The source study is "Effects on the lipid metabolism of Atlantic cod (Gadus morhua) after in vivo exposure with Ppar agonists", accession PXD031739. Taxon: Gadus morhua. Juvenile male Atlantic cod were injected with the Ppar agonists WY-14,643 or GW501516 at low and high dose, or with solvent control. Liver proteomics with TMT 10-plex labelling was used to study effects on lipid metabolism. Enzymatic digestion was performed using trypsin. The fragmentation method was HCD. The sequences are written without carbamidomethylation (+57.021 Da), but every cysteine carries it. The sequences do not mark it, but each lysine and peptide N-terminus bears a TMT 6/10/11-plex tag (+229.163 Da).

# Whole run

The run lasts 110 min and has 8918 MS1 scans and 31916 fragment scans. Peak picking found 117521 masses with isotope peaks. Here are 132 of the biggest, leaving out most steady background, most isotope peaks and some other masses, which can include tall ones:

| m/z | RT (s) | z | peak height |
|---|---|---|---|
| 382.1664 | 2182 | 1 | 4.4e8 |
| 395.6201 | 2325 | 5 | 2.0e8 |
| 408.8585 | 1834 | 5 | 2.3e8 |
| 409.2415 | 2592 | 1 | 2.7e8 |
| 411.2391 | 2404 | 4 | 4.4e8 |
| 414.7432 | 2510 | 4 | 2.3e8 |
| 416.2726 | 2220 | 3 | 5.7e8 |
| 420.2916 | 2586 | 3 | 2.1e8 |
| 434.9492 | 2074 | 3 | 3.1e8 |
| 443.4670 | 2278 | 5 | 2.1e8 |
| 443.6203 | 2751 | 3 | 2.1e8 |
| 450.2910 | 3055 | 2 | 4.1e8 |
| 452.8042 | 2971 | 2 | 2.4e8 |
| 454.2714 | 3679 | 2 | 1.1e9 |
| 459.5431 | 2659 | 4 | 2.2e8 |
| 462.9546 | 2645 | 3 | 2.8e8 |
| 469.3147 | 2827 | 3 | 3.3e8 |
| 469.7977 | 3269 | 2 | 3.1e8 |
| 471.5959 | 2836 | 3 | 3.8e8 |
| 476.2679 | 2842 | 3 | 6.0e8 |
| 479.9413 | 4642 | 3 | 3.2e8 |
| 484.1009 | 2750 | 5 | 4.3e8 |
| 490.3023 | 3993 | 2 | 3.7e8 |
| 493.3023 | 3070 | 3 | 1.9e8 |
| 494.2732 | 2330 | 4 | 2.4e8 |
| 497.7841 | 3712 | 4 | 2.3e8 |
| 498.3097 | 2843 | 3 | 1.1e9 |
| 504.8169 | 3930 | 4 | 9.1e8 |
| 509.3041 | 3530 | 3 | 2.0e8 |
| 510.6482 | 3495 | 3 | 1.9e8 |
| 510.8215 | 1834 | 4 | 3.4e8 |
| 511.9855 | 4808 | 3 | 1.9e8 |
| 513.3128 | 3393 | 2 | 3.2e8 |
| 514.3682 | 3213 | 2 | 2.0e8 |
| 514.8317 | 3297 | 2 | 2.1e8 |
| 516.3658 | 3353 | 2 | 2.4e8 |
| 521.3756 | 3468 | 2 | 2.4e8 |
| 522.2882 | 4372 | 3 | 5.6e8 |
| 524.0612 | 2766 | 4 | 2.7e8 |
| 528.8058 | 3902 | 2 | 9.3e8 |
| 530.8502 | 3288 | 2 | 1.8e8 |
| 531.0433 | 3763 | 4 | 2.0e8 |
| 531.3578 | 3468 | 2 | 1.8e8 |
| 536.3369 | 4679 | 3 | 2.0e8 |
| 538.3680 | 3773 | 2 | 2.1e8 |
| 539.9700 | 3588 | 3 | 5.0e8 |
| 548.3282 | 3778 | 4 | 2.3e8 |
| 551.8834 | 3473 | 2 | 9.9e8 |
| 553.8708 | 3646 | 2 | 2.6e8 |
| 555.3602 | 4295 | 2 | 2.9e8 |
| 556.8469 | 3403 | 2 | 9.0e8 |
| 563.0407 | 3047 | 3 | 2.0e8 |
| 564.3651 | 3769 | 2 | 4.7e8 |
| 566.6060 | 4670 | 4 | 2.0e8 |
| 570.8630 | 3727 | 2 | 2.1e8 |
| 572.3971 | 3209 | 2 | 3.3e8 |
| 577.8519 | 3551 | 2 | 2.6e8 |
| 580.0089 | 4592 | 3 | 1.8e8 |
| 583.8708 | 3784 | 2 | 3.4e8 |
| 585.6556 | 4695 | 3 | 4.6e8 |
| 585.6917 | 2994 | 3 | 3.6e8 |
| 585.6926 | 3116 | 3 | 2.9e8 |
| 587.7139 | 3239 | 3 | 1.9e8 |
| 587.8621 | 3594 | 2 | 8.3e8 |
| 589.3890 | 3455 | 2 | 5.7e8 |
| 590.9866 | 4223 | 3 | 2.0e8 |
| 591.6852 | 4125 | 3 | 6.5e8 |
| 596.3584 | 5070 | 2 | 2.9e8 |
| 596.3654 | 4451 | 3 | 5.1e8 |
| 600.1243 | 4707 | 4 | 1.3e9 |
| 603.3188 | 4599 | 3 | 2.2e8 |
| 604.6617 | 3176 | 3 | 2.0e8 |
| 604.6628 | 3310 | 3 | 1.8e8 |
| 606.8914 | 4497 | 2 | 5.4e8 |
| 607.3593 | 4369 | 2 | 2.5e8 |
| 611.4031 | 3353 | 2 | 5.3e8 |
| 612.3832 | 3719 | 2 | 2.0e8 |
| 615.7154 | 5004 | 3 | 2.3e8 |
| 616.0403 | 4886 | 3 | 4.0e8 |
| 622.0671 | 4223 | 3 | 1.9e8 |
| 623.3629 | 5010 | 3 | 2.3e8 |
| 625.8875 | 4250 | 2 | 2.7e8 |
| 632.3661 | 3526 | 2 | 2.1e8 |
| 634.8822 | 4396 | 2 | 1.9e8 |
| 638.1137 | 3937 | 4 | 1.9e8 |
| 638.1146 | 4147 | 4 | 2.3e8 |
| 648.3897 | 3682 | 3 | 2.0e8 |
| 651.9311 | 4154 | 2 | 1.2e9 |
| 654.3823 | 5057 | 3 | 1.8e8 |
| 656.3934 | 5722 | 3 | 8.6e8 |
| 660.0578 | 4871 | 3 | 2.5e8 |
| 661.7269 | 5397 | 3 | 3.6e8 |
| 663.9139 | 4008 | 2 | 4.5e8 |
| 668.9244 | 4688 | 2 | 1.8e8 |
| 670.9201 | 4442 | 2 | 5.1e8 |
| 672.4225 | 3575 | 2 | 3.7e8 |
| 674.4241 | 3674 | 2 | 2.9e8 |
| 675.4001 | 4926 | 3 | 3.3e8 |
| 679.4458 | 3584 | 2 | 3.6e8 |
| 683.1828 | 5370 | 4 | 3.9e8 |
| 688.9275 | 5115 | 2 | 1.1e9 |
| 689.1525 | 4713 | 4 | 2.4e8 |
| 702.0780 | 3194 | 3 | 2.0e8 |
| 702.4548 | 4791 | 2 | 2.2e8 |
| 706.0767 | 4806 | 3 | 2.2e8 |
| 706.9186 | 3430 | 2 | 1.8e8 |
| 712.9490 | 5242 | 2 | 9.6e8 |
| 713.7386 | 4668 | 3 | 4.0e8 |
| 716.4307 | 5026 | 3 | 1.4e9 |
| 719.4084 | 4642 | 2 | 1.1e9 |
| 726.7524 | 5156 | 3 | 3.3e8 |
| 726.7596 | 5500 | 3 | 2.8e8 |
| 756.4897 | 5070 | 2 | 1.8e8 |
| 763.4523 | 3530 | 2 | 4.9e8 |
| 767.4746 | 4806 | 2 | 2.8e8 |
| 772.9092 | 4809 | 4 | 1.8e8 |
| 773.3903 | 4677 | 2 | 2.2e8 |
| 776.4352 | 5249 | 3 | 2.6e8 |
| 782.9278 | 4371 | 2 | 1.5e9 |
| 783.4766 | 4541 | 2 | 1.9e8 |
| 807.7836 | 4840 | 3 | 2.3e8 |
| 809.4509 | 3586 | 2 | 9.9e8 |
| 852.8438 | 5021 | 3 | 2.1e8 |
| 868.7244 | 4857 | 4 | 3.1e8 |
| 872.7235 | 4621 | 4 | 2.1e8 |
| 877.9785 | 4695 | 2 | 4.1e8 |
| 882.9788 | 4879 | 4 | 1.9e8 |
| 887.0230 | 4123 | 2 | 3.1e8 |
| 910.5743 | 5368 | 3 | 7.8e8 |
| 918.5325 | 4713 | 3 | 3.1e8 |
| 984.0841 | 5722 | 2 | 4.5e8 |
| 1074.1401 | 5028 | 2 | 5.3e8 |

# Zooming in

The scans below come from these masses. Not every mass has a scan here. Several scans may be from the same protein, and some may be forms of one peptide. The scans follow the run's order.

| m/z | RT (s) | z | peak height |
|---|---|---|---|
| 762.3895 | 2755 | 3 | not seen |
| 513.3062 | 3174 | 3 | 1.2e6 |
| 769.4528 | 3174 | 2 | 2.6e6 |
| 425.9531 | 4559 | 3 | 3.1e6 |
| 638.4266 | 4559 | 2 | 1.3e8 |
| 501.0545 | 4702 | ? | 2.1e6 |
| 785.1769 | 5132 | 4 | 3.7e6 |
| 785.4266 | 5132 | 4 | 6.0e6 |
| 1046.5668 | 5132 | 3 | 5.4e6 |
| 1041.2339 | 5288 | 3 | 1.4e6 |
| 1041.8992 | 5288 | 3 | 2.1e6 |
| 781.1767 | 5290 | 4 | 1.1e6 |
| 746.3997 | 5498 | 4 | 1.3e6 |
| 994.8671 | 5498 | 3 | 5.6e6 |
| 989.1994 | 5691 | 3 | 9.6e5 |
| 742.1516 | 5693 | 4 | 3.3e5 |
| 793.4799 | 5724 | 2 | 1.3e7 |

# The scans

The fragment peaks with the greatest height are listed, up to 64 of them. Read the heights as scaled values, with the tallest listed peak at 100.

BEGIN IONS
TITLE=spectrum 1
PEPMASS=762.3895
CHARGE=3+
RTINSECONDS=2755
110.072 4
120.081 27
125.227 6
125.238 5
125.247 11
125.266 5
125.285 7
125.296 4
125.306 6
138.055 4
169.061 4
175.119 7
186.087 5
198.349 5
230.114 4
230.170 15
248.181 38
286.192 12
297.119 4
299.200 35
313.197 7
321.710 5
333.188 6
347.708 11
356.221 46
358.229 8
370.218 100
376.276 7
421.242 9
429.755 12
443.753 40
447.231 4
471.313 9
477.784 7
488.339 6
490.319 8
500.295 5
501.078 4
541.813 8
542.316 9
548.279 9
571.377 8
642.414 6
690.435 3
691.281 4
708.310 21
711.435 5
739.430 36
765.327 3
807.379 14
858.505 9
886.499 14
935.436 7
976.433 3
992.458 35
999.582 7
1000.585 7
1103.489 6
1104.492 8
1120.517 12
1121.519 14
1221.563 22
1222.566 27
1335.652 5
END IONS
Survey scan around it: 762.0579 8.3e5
Call: GALM(ox)ANFLTQGQVCTNGTR as its M+1 isotope
Match confidence: strong
Not ruled out: none
Interpreted peaks: y1 +R = 175.119, y3 +GT = 333.188, y4 +N = 447.231, y5 +T = 548.279, y6 +C = 708.310, y7 +V = 807.379, y8 +Q = 935.436, y9 +G = 992.458, y10 +Q = 1120.517, y11 +T = 1221.563, b2 +GA = 358.229, b3 +L = 471.313, y6-NH3 = 691.281, y10-NH3 = 1103.489, b6-CH4SO = 739.430, b7-CH4SO = 886.499, b8-CH4SO = 999.582, immonium F = 120.081, intact tag = 230.170, b8-CH4SO isotope = 1000.585, y10-NH3 isotope = 1104.492, y10 isotope = 1121.519, y11 isotope = 1222.566

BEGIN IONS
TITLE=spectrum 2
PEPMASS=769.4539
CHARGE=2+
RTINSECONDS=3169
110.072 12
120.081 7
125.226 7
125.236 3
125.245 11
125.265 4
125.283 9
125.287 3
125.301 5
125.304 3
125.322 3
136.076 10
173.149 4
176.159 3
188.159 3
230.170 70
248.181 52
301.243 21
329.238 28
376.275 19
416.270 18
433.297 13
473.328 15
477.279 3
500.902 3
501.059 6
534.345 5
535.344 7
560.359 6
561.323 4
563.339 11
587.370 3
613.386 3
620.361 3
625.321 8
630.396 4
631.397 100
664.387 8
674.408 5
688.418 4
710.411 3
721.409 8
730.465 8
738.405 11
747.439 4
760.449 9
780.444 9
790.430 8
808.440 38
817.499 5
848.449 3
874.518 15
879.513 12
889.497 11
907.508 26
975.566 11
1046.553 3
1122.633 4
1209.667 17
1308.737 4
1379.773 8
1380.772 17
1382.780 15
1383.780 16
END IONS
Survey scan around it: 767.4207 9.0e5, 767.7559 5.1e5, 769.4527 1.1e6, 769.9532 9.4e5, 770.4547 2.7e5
Call: VSFTGSVPTGK
Match confidence: very strong
Not ruled out: none
Interpreted peaks: y1 +K = 376.275, y2 +G = 433.297, y3 +T = 534.345, y4 +P = 631.397, y5 +V = 730.465, y6 +S = 817.499, y7 +G = 874.518, y8 +T = 975.566, y9 +F = 1122.633, y10 +S = 1209.667, b1 +V = 329.238, b2 +S = 416.270, b3 +F = 563.339, b4 +T = 664.387, b5 +G = 721.409, b6 +S = 808.440, b7 +V = 907.508, y4-H2O = 613.386, b6-H2O = 790.430, b7-H2O = 889.497, a1 = 301.243, a3 = 535.344, a6 = 780.444, a7 = 879.513, p-H2O(2+) = 760.449, immonium F = 120.081, intact tag = 230.170

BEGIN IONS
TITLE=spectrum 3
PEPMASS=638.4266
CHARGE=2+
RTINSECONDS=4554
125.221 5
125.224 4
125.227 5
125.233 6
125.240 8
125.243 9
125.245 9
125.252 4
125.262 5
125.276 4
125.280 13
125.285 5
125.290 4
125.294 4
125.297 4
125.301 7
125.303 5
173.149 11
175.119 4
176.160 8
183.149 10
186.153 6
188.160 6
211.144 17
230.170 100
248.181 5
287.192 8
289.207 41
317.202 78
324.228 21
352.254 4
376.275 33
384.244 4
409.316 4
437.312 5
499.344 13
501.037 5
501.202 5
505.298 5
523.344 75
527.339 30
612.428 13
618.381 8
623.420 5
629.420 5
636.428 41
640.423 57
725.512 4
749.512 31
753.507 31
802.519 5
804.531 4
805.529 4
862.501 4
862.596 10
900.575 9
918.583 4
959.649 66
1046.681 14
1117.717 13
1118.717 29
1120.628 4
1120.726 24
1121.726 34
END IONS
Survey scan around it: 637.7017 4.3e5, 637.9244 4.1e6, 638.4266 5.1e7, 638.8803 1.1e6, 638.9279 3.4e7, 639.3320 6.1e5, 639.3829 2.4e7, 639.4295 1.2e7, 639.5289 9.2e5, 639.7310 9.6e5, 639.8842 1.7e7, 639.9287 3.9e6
Call: SPLLIFK
Match confidence: very strong
Not ruled out: none
Interpreted peaks: y1 +K = 376.275, y2 +F = 523.344, y3 +I = 636.428, y4 +L = 749.512, y5 +L = 862.596, y6 +P = 959.649, b1 +S = 317.202, b3 +PL = 527.339, b4 +L = 640.423, b5 +I = 753.507, b6 +F = 900.575, a1 = 289.207, a3 = 499.344, a4 = 612.428, a5 = 725.512, p-H2O(2+) = 629.420, internal PL-CO = 183.149, internal PL = 211.144, internal PLL = 324.228, internal PLLI = 437.312, intact tag = 230.170

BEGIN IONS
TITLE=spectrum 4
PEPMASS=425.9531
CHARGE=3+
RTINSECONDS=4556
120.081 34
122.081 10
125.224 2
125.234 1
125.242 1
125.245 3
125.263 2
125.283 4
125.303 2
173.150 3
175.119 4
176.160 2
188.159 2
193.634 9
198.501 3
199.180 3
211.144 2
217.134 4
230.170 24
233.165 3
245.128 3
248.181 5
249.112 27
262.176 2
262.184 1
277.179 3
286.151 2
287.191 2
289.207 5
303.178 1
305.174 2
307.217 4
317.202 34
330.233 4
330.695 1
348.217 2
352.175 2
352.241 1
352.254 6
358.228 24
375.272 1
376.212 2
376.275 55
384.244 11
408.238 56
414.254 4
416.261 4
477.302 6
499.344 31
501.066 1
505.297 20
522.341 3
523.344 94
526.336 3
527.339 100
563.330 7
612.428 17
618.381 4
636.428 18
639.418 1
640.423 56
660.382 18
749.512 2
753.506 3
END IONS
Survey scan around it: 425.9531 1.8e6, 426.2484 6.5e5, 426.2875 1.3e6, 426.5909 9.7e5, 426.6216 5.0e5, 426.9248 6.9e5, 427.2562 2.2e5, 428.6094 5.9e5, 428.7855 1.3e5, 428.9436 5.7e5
Same neutral mass as scan 3, in a different charge state and at about the same time. The peaks in common include that scan's b1, b3, b4, b5, y1, y2, y3 and y4.
Call: SPLLIFK
Match confidence: very strong
Not ruled out: none
Interpreted peaks: y1 +K = 376.275, y2 +F = 523.344, y2(2+) = 262.176, y3 +I = 636.428, y4 +L = 749.512, b1 +S = 317.202, b2 +P = 414.254, b3 +L = 527.339, b4 +L = 640.423, b5 +I = 753.506, a1 = 289.207, a3 = 499.344, a4 = 612.428, internal PL = 211.144, immonium F = 120.081, intact tag = 230.170

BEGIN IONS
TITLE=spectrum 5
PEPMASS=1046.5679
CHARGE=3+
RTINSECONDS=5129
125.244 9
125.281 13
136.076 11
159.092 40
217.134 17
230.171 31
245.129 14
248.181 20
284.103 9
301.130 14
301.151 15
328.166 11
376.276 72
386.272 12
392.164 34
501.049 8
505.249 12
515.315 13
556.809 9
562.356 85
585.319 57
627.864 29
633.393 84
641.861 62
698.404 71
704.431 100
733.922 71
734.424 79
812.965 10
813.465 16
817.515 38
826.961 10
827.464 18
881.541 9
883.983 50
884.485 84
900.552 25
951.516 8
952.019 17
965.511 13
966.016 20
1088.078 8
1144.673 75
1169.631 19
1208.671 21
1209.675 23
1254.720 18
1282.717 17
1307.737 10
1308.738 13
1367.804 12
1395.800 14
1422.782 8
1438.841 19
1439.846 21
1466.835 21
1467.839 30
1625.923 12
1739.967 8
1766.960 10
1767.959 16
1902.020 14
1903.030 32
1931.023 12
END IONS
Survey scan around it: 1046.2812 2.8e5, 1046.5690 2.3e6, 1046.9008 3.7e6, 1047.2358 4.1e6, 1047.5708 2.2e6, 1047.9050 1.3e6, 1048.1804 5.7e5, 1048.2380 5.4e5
Call: REPLGVCAGILAWNYPFM(ox)IAAWK
Match confidence: very strong
Not ruled out: none
Interpreted peaks: y1 +K = 376.276, y2 +W = 562.356, y3 +A = 633.393, y4 +A = 704.431, y5 +I = 817.515, y8 +PFM(ox) = 1208.671, b1 +R = 386.272, b2 +E = 515.315, b6 = 881.541, b8(2+) +CA = 556.809, b9 +G = 1169.631, b9(2+) = 585.319, b10 +I = 1282.717, b10(2+) = 641.861, b11 +L = 1395.800, b11(2+) = 698.404, b12 +A = 1466.835, b12(2+) = 733.922, b13(2+) +W = 826.961, b14 +N = 1766.960, b14(2+) = 883.983, b15(2+) +Y = 965.511, y6-CH4SO = 900.552, y8-CH4SO = 1144.673, y9-CH4SO = 1307.737, a10 = 1254.720, a11 = 1367.804, a12 = 1438.841, internal PF-CO = 217.134, internal PF = 245.129, internal WN = 301.130, internal PFM(ox) = 392.164, internal PFM(ox)I = 505.249, immonium Y = 136.076, immonium W = 159.092, intact tag = 230.171, b12(2+) isotope = 734.424, b13(2+) isotope = 827.464, b14(2+) isotope = 884.485, b15(2+) isotope = 966.016, y8 isotope = 1209.675, y9-CH4SO isotope = 1308.738, a12 isotope = 1439.846, b12 isotope = 1467.839, b14 isotope = 1767.959

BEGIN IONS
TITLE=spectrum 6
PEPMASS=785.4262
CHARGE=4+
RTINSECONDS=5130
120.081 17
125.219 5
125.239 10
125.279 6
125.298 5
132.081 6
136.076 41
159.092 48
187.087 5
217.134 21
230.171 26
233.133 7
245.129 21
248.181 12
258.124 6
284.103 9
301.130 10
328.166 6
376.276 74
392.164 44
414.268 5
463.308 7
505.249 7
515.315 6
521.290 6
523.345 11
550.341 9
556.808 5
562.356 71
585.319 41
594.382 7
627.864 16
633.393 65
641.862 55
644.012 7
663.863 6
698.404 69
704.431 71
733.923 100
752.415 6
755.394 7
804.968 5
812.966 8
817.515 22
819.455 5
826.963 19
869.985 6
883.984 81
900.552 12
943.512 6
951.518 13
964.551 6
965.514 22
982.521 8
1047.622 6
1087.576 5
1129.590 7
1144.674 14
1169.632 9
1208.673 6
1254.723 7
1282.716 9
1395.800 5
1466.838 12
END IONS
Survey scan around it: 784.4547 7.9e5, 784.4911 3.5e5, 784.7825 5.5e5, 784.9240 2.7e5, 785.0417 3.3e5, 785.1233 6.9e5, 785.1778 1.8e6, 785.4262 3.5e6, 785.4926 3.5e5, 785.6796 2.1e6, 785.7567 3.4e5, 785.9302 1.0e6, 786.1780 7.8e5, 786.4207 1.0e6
Call: REPLGVCAGILAWNYPFM(ox)IAAWK as its M+1 isotope
Match confidence: very strong
Not ruled out: none
Interpreted peaks: y1 +K = 376.276, y2 +W = 562.356, y3 +A = 633.393, y4 +A = 704.431, y5 +I = 817.515, y6 +M(ox) = 964.551, y8 +PF = 1208.673, b2 +RE = 515.315, b7(2+) = 521.290, b8(2+) +A = 556.808, b9 +G = 1169.632, b9(2+) = 585.319, b10 +I = 1282.716, b10(2+) = 641.862, b11 +L = 1395.800, b11(2+) = 698.404, b12 +A = 1466.838, b12(2+) = 733.923, b13(2+) +W = 826.963, b14(2+) +N = 883.984, b15(2+) +Y = 965.514, b17(2+) +PF = 1087.576, y6-CH4SO = 900.552, y7-CH4SO = 1047.622, y8-CH4SO = 1144.674, a10 = 1254.723, internal PF-CO = 217.134, internal PF = 245.129, internal AW = 258.124, internal WN = 301.130, internal PFM(ox) = 392.164, internal PFM(ox)I = 505.249, immonium F = 120.081, immonium Y = 136.076, immonium W = 159.092, intact tag = 230.171

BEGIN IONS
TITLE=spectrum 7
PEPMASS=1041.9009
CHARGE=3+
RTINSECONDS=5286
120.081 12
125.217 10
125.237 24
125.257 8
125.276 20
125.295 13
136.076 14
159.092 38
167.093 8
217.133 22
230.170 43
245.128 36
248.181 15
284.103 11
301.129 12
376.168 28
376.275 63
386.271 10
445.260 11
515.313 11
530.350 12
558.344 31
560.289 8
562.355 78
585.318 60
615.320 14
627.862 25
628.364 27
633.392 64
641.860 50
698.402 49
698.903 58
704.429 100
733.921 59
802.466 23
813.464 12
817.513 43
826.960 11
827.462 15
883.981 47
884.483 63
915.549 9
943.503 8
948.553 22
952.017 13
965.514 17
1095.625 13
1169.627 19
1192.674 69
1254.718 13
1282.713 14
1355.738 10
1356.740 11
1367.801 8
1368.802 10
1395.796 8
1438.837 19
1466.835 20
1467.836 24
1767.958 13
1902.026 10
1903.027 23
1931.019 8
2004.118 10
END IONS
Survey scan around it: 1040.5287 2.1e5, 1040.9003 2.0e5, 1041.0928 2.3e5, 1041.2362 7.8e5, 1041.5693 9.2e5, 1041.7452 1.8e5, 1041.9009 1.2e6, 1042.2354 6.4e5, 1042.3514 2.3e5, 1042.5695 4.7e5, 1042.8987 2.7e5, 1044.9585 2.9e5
Call: REPLGVCAGILAWNYPFMIAAWK as its M+2 isotope
Match confidence: very strong
Not ruled out: none
Interpreted peaks: y1 +K = 376.275, y2 +W = 562.355, y3 +A = 633.392, y4 +A = 704.429, y5 +I = 817.513, y6 +M = 948.553, y7 +F = 1095.625, y8 +P = 1192.674, y9 +Y = 1355.738, b1 +R = 386.271, b2 +E = 515.313, b9 = 1169.627, b9(2+) = 585.318, b10 +I = 1282.713, b10(2+) = 641.860, b11 +L = 1395.796, b11(2+) = 698.402, b12 +A = 1466.835, b12(2+) = 733.921, b13(2+) +W = 826.960, b14(2+) +N = 883.981, b15(2+) +Y = 965.514, a10 = 1254.718, a11 = 1367.801, a12 = 1438.837, internal PF-CO = 217.133, internal PF = 245.128, internal WN = 301.129, internal PFM = 376.168, internal PFMIA = 560.289, immonium F = 120.081, immonium Y = 136.076, immonium W = 159.092, intact tag = 230.170, b11(2+) isotope = 698.903, b13(2+) isotope = 827.462, b14(2+) isotope = 884.483, y9 isotope = 1356.740, a11 isotope = 1368.802, b12 isotope = 1467.836

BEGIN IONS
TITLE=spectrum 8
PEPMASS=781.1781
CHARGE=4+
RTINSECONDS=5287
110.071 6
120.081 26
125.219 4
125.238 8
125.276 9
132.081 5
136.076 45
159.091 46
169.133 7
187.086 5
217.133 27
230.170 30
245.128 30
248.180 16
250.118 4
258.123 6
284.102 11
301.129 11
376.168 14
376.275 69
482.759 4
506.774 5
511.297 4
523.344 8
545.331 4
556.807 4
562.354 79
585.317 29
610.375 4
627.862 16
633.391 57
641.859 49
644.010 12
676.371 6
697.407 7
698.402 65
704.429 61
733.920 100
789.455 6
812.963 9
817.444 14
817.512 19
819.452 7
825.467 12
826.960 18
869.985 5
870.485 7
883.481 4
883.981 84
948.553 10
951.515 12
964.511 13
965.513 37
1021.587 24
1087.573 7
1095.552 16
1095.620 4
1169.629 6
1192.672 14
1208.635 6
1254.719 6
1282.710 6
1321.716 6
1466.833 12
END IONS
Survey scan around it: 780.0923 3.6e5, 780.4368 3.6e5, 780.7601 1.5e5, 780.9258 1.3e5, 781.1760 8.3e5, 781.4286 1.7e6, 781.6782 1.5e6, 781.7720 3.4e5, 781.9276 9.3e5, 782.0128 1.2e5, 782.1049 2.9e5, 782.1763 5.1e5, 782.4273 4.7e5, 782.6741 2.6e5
Compared with scan 5, this peptide measures about 16.00 Da lighter. The peaks in common include that scan's b13(2+), b14(2+), b15(2+), y1, y2, y3, y4 and y5. Moved by the same mass: that scan's y8 to 1192.672.
Call: REPLGVCAGILAWNYPFMIAAWK
Match confidence: very strong
Not ruled out: none
Interpreted peaks: y1 +K = 376.275, y2 +W = 562.354, y3 +A = 633.391, y4 +A = 704.429, y5 +I = 817.512, y6 +M = 948.553, y7 +F = 1095.620, y8 +P = 1192.672, b8(2+) = 556.807, b9 +G = 1169.629, b9(2+) = 585.317, b10 +I = 1282.710, b10(2+) = 641.859, b11(2+) +L = 698.402, b12 +A = 1466.833, b12(2+) = 733.920, b13(2+) +W = 826.960, b14(2+) +N = 883.981, b15(2+) +Y = 965.513, b17(2+) +PF = 1087.573, y2-NH3 = 545.331, a10 = 1254.719, internal PF-CO = 217.133, internal PF = 245.128, internal AW = 258.123, internal WN = 301.129, internal PFM = 376.168, immonium F = 120.081, immonium Y = 136.076, immonium W = 159.091, intact tag = 230.170

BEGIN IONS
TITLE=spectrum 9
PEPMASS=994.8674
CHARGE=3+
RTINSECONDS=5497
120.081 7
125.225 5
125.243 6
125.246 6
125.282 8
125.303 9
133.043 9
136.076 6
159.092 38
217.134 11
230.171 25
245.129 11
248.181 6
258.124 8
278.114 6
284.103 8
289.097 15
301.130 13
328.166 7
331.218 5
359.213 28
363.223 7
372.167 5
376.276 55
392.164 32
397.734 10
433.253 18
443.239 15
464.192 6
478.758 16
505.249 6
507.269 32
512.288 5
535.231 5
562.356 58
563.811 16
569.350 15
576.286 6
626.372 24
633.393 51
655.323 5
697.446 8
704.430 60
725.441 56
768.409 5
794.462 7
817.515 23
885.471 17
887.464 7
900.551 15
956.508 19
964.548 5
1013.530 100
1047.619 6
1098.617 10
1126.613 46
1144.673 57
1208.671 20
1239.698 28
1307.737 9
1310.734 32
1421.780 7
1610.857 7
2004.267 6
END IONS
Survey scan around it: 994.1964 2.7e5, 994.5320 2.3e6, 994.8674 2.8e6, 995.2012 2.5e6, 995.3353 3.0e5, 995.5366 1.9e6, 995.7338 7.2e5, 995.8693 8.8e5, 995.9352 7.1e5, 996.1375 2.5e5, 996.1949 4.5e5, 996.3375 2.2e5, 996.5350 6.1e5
Call: EPLGVCAGILAWNYPFM(ox)IAAWK as its M+1 isotope
Match confidence: very strong
Not ruled out: none
Interpreted peaks: y1 +K = 376.276, y2 +W = 562.356, y3 +A = 633.393, y4 +A = 704.430, y5 +I = 817.515, y6 +M(ox) = 964.548, y8 +PF = 1208.671, b1 +E = 359.213, b3 +PL = 569.350, b4 +G = 626.372, b5 +V = 725.441, b6 +C = 885.471, b7 +A = 956.508, b8 +G = 1013.530, b9 +I = 1126.613, b10 +L = 1239.698, b11 +A = 1310.734, b13 +WN = 1610.857, y6-CH4SO = 900.551, y7-CH4SO = 1047.619, y8-CH4SO = 1144.673, y9-CH4SO = 1307.737, y10-CH4SO = 1421.780, a1 = 331.218, a5 = 697.446, a9 = 1098.617, internal PF-CO = 217.134, internal PF = 245.129, internal AW = 258.124, internal NY = 278.114, internal CAG = 289.097, internal WN = 301.130, internal AWN = 372.167, internal PFM(ox) = 392.164, internal WNY = 464.192, internal PFM(ox)I = 505.249, internal AWNY = 535.231, internal PFM(ox)IA = 576.286, immonium F = 120.081, immonium C(cam) = 133.043, immonium Y = 136.076, immonium W = 159.092, intact tag = 230.171

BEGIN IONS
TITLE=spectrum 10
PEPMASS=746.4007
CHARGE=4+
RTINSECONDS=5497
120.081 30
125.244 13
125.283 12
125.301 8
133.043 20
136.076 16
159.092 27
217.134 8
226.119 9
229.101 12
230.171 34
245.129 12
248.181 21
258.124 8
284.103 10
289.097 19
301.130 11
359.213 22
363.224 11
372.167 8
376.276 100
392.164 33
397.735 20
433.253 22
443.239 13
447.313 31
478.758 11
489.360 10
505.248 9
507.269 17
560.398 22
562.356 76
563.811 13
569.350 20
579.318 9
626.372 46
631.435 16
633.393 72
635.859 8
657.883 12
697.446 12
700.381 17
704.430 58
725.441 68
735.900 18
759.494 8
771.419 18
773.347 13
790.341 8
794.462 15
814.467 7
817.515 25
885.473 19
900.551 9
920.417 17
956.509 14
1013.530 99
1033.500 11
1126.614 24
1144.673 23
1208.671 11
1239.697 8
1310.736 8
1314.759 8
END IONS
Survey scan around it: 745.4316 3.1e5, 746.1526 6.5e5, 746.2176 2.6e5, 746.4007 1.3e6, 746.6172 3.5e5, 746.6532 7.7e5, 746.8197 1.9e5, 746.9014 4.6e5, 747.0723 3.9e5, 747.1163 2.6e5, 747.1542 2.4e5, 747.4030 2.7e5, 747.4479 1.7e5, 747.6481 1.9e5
Call: EPLGVCAGILAWNYPFM(ox)IAAWK as its M+1 isotope
Match confidence: strong
Not ruled out: none
Interpreted peaks: y1 +K = 376.276, y2 +W = 562.356, y3 +A = 633.393, y4 +A = 704.430, y5 +I = 817.515, y8 +PFM(ox) = 1208.671, b1 +E = 359.213, b3 +PL = 569.350, b4 +G = 626.372, b5 +V = 725.441, b6 +C = 885.473, b7 +A = 956.509, b8 +G = 1013.530, b9 +I = 1126.614, b10 +L = 1239.697, b11 +A = 1310.736, y6-CH4SO = 900.551, y8-CH4SO = 1144.673, a5 = 697.446, internal PF-CO = 217.134, internal PF = 245.129, internal AW = 258.124, internal CAG = 289.097, internal WN = 301.130, internal AWN = 372.167, internal PFM(ox) = 392.164, internal PFM(ox)I = 505.248, immonium F = 120.081, immonium C(cam) = 133.043, immonium Y = 136.076, immonium W = 159.092, intact tag = 230.171

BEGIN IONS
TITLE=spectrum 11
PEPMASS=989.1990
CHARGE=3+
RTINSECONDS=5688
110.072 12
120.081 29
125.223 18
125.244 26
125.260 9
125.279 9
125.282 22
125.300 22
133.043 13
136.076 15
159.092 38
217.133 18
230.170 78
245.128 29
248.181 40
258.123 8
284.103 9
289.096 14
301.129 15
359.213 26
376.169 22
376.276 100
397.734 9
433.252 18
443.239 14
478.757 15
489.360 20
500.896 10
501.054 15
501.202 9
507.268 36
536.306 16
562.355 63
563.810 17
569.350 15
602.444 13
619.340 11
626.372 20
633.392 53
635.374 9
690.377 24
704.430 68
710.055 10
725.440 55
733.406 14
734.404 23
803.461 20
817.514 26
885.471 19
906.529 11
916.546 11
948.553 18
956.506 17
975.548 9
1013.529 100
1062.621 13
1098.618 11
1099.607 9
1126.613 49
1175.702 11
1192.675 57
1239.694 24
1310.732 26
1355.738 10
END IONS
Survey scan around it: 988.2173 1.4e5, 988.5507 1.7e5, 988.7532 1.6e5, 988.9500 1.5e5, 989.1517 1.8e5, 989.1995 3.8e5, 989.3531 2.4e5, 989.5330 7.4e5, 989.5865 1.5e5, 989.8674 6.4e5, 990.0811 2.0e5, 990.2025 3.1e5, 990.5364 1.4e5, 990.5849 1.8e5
Relative to scan 8, this peptide measures about 156.11 Da lighter. Shared peaks include scan 8's y1, y2, y3, y4, y5, y6 and y8. Moved by the same mass: that scan's b9 to 1013.529 (b8 here), b10 to 1126.613 (b9 here), b12 to 1310.732 (b11 here).
Call: EPLGVCAGILAWNYPFMIAAWK
Match confidence: very strong
Not ruled out: none
Interpreted peaks: y1 +K = 376.276, y2 +W = 562.355, y3 +A = 633.392, y4 +A = 704.430, y5 +I = 817.514, y6 +M = 948.553, y8 +PF = 1192.675, y9 +Y = 1355.738, b1 +E = 359.213, b3 +PL = 569.350, b4 +G = 626.372, b5 +V = 725.440, b6 +C = 885.471, b7 +A = 956.506, b8 +G = 1013.529, b9 +I = 1126.613, b10 +L = 1239.694, b11 +A = 1310.732, a9 = 1098.618, internal PF-CO = 217.133, internal PF = 245.128, internal AW = 258.123, internal CAG = 289.096, internal WN = 301.129, internal PFM = 376.169, immonium F = 120.081, immonium C(cam) = 133.043, immonium Y = 136.076, immonium W = 159.092, intact tag = 230.170

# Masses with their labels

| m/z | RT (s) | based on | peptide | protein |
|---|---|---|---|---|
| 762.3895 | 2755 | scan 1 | GALM(ox)ANFLTQGQVCTNGTR as its M+1 isotope | ALDH9A1 |
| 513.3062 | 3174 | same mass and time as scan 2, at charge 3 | VSFTGSVPTGK | ALDH9A1 |
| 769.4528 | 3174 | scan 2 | VSFTGSVPTGK | ALDH9A1 |
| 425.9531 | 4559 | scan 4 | SPLLIFK | ALDH9A1 |
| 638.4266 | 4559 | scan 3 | SPLLIFK | ALDH9A1 |
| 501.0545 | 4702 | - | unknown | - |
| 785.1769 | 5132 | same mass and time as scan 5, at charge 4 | REPLGVCAGILAWNYPFM(ox)IAAWK | ALDH9A1 |
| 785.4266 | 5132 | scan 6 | REPLGVCAGILAWNYPFM(ox)IAAWK as its M+1 isotope | ALDH9A1 |
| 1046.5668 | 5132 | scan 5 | REPLGVCAGILAWNYPFM(ox)IAAWK | ALDH9A1 |
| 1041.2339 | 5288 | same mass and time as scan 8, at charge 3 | REPLGVCAGILAWNYPFMIAAWK | ALDH9A1 |
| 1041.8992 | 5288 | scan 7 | REPLGVCAGILAWNYPFMIAAWK as its M+2 isotope | ALDH9A1 |
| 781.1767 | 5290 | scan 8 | REPLGVCAGILAWNYPFMIAAWK | ALDH9A1 |
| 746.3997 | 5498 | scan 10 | EPLGVCAGILAWNYPFM(ox)IAAWK as its M+1 isotope | ALDH9A1 |
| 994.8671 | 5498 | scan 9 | EPLGVCAGILAWNYPFM(ox)IAAWK as its M+1 isotope | ALDH9A1 |
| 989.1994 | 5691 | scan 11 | EPLGVCAGILAWNYPFMIAAWK | ALDH9A1 |
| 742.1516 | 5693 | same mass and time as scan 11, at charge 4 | EPLGVCAGILAWNYPFMIAAWK | ALDH9A1 |
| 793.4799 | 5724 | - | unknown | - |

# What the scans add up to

- Scans 1, 2, 3, 4, 5, 6, 7, 8, 9, 10 and 11: 5 peptides of Aldehyde dehydrogenase 9 family, member A1a, tandem duplicate 1 (ALDH9A1, A0A8C5BB35). These scans cover residues 154-176, 238-248, 269-275 and 285-303 of its 545 residues.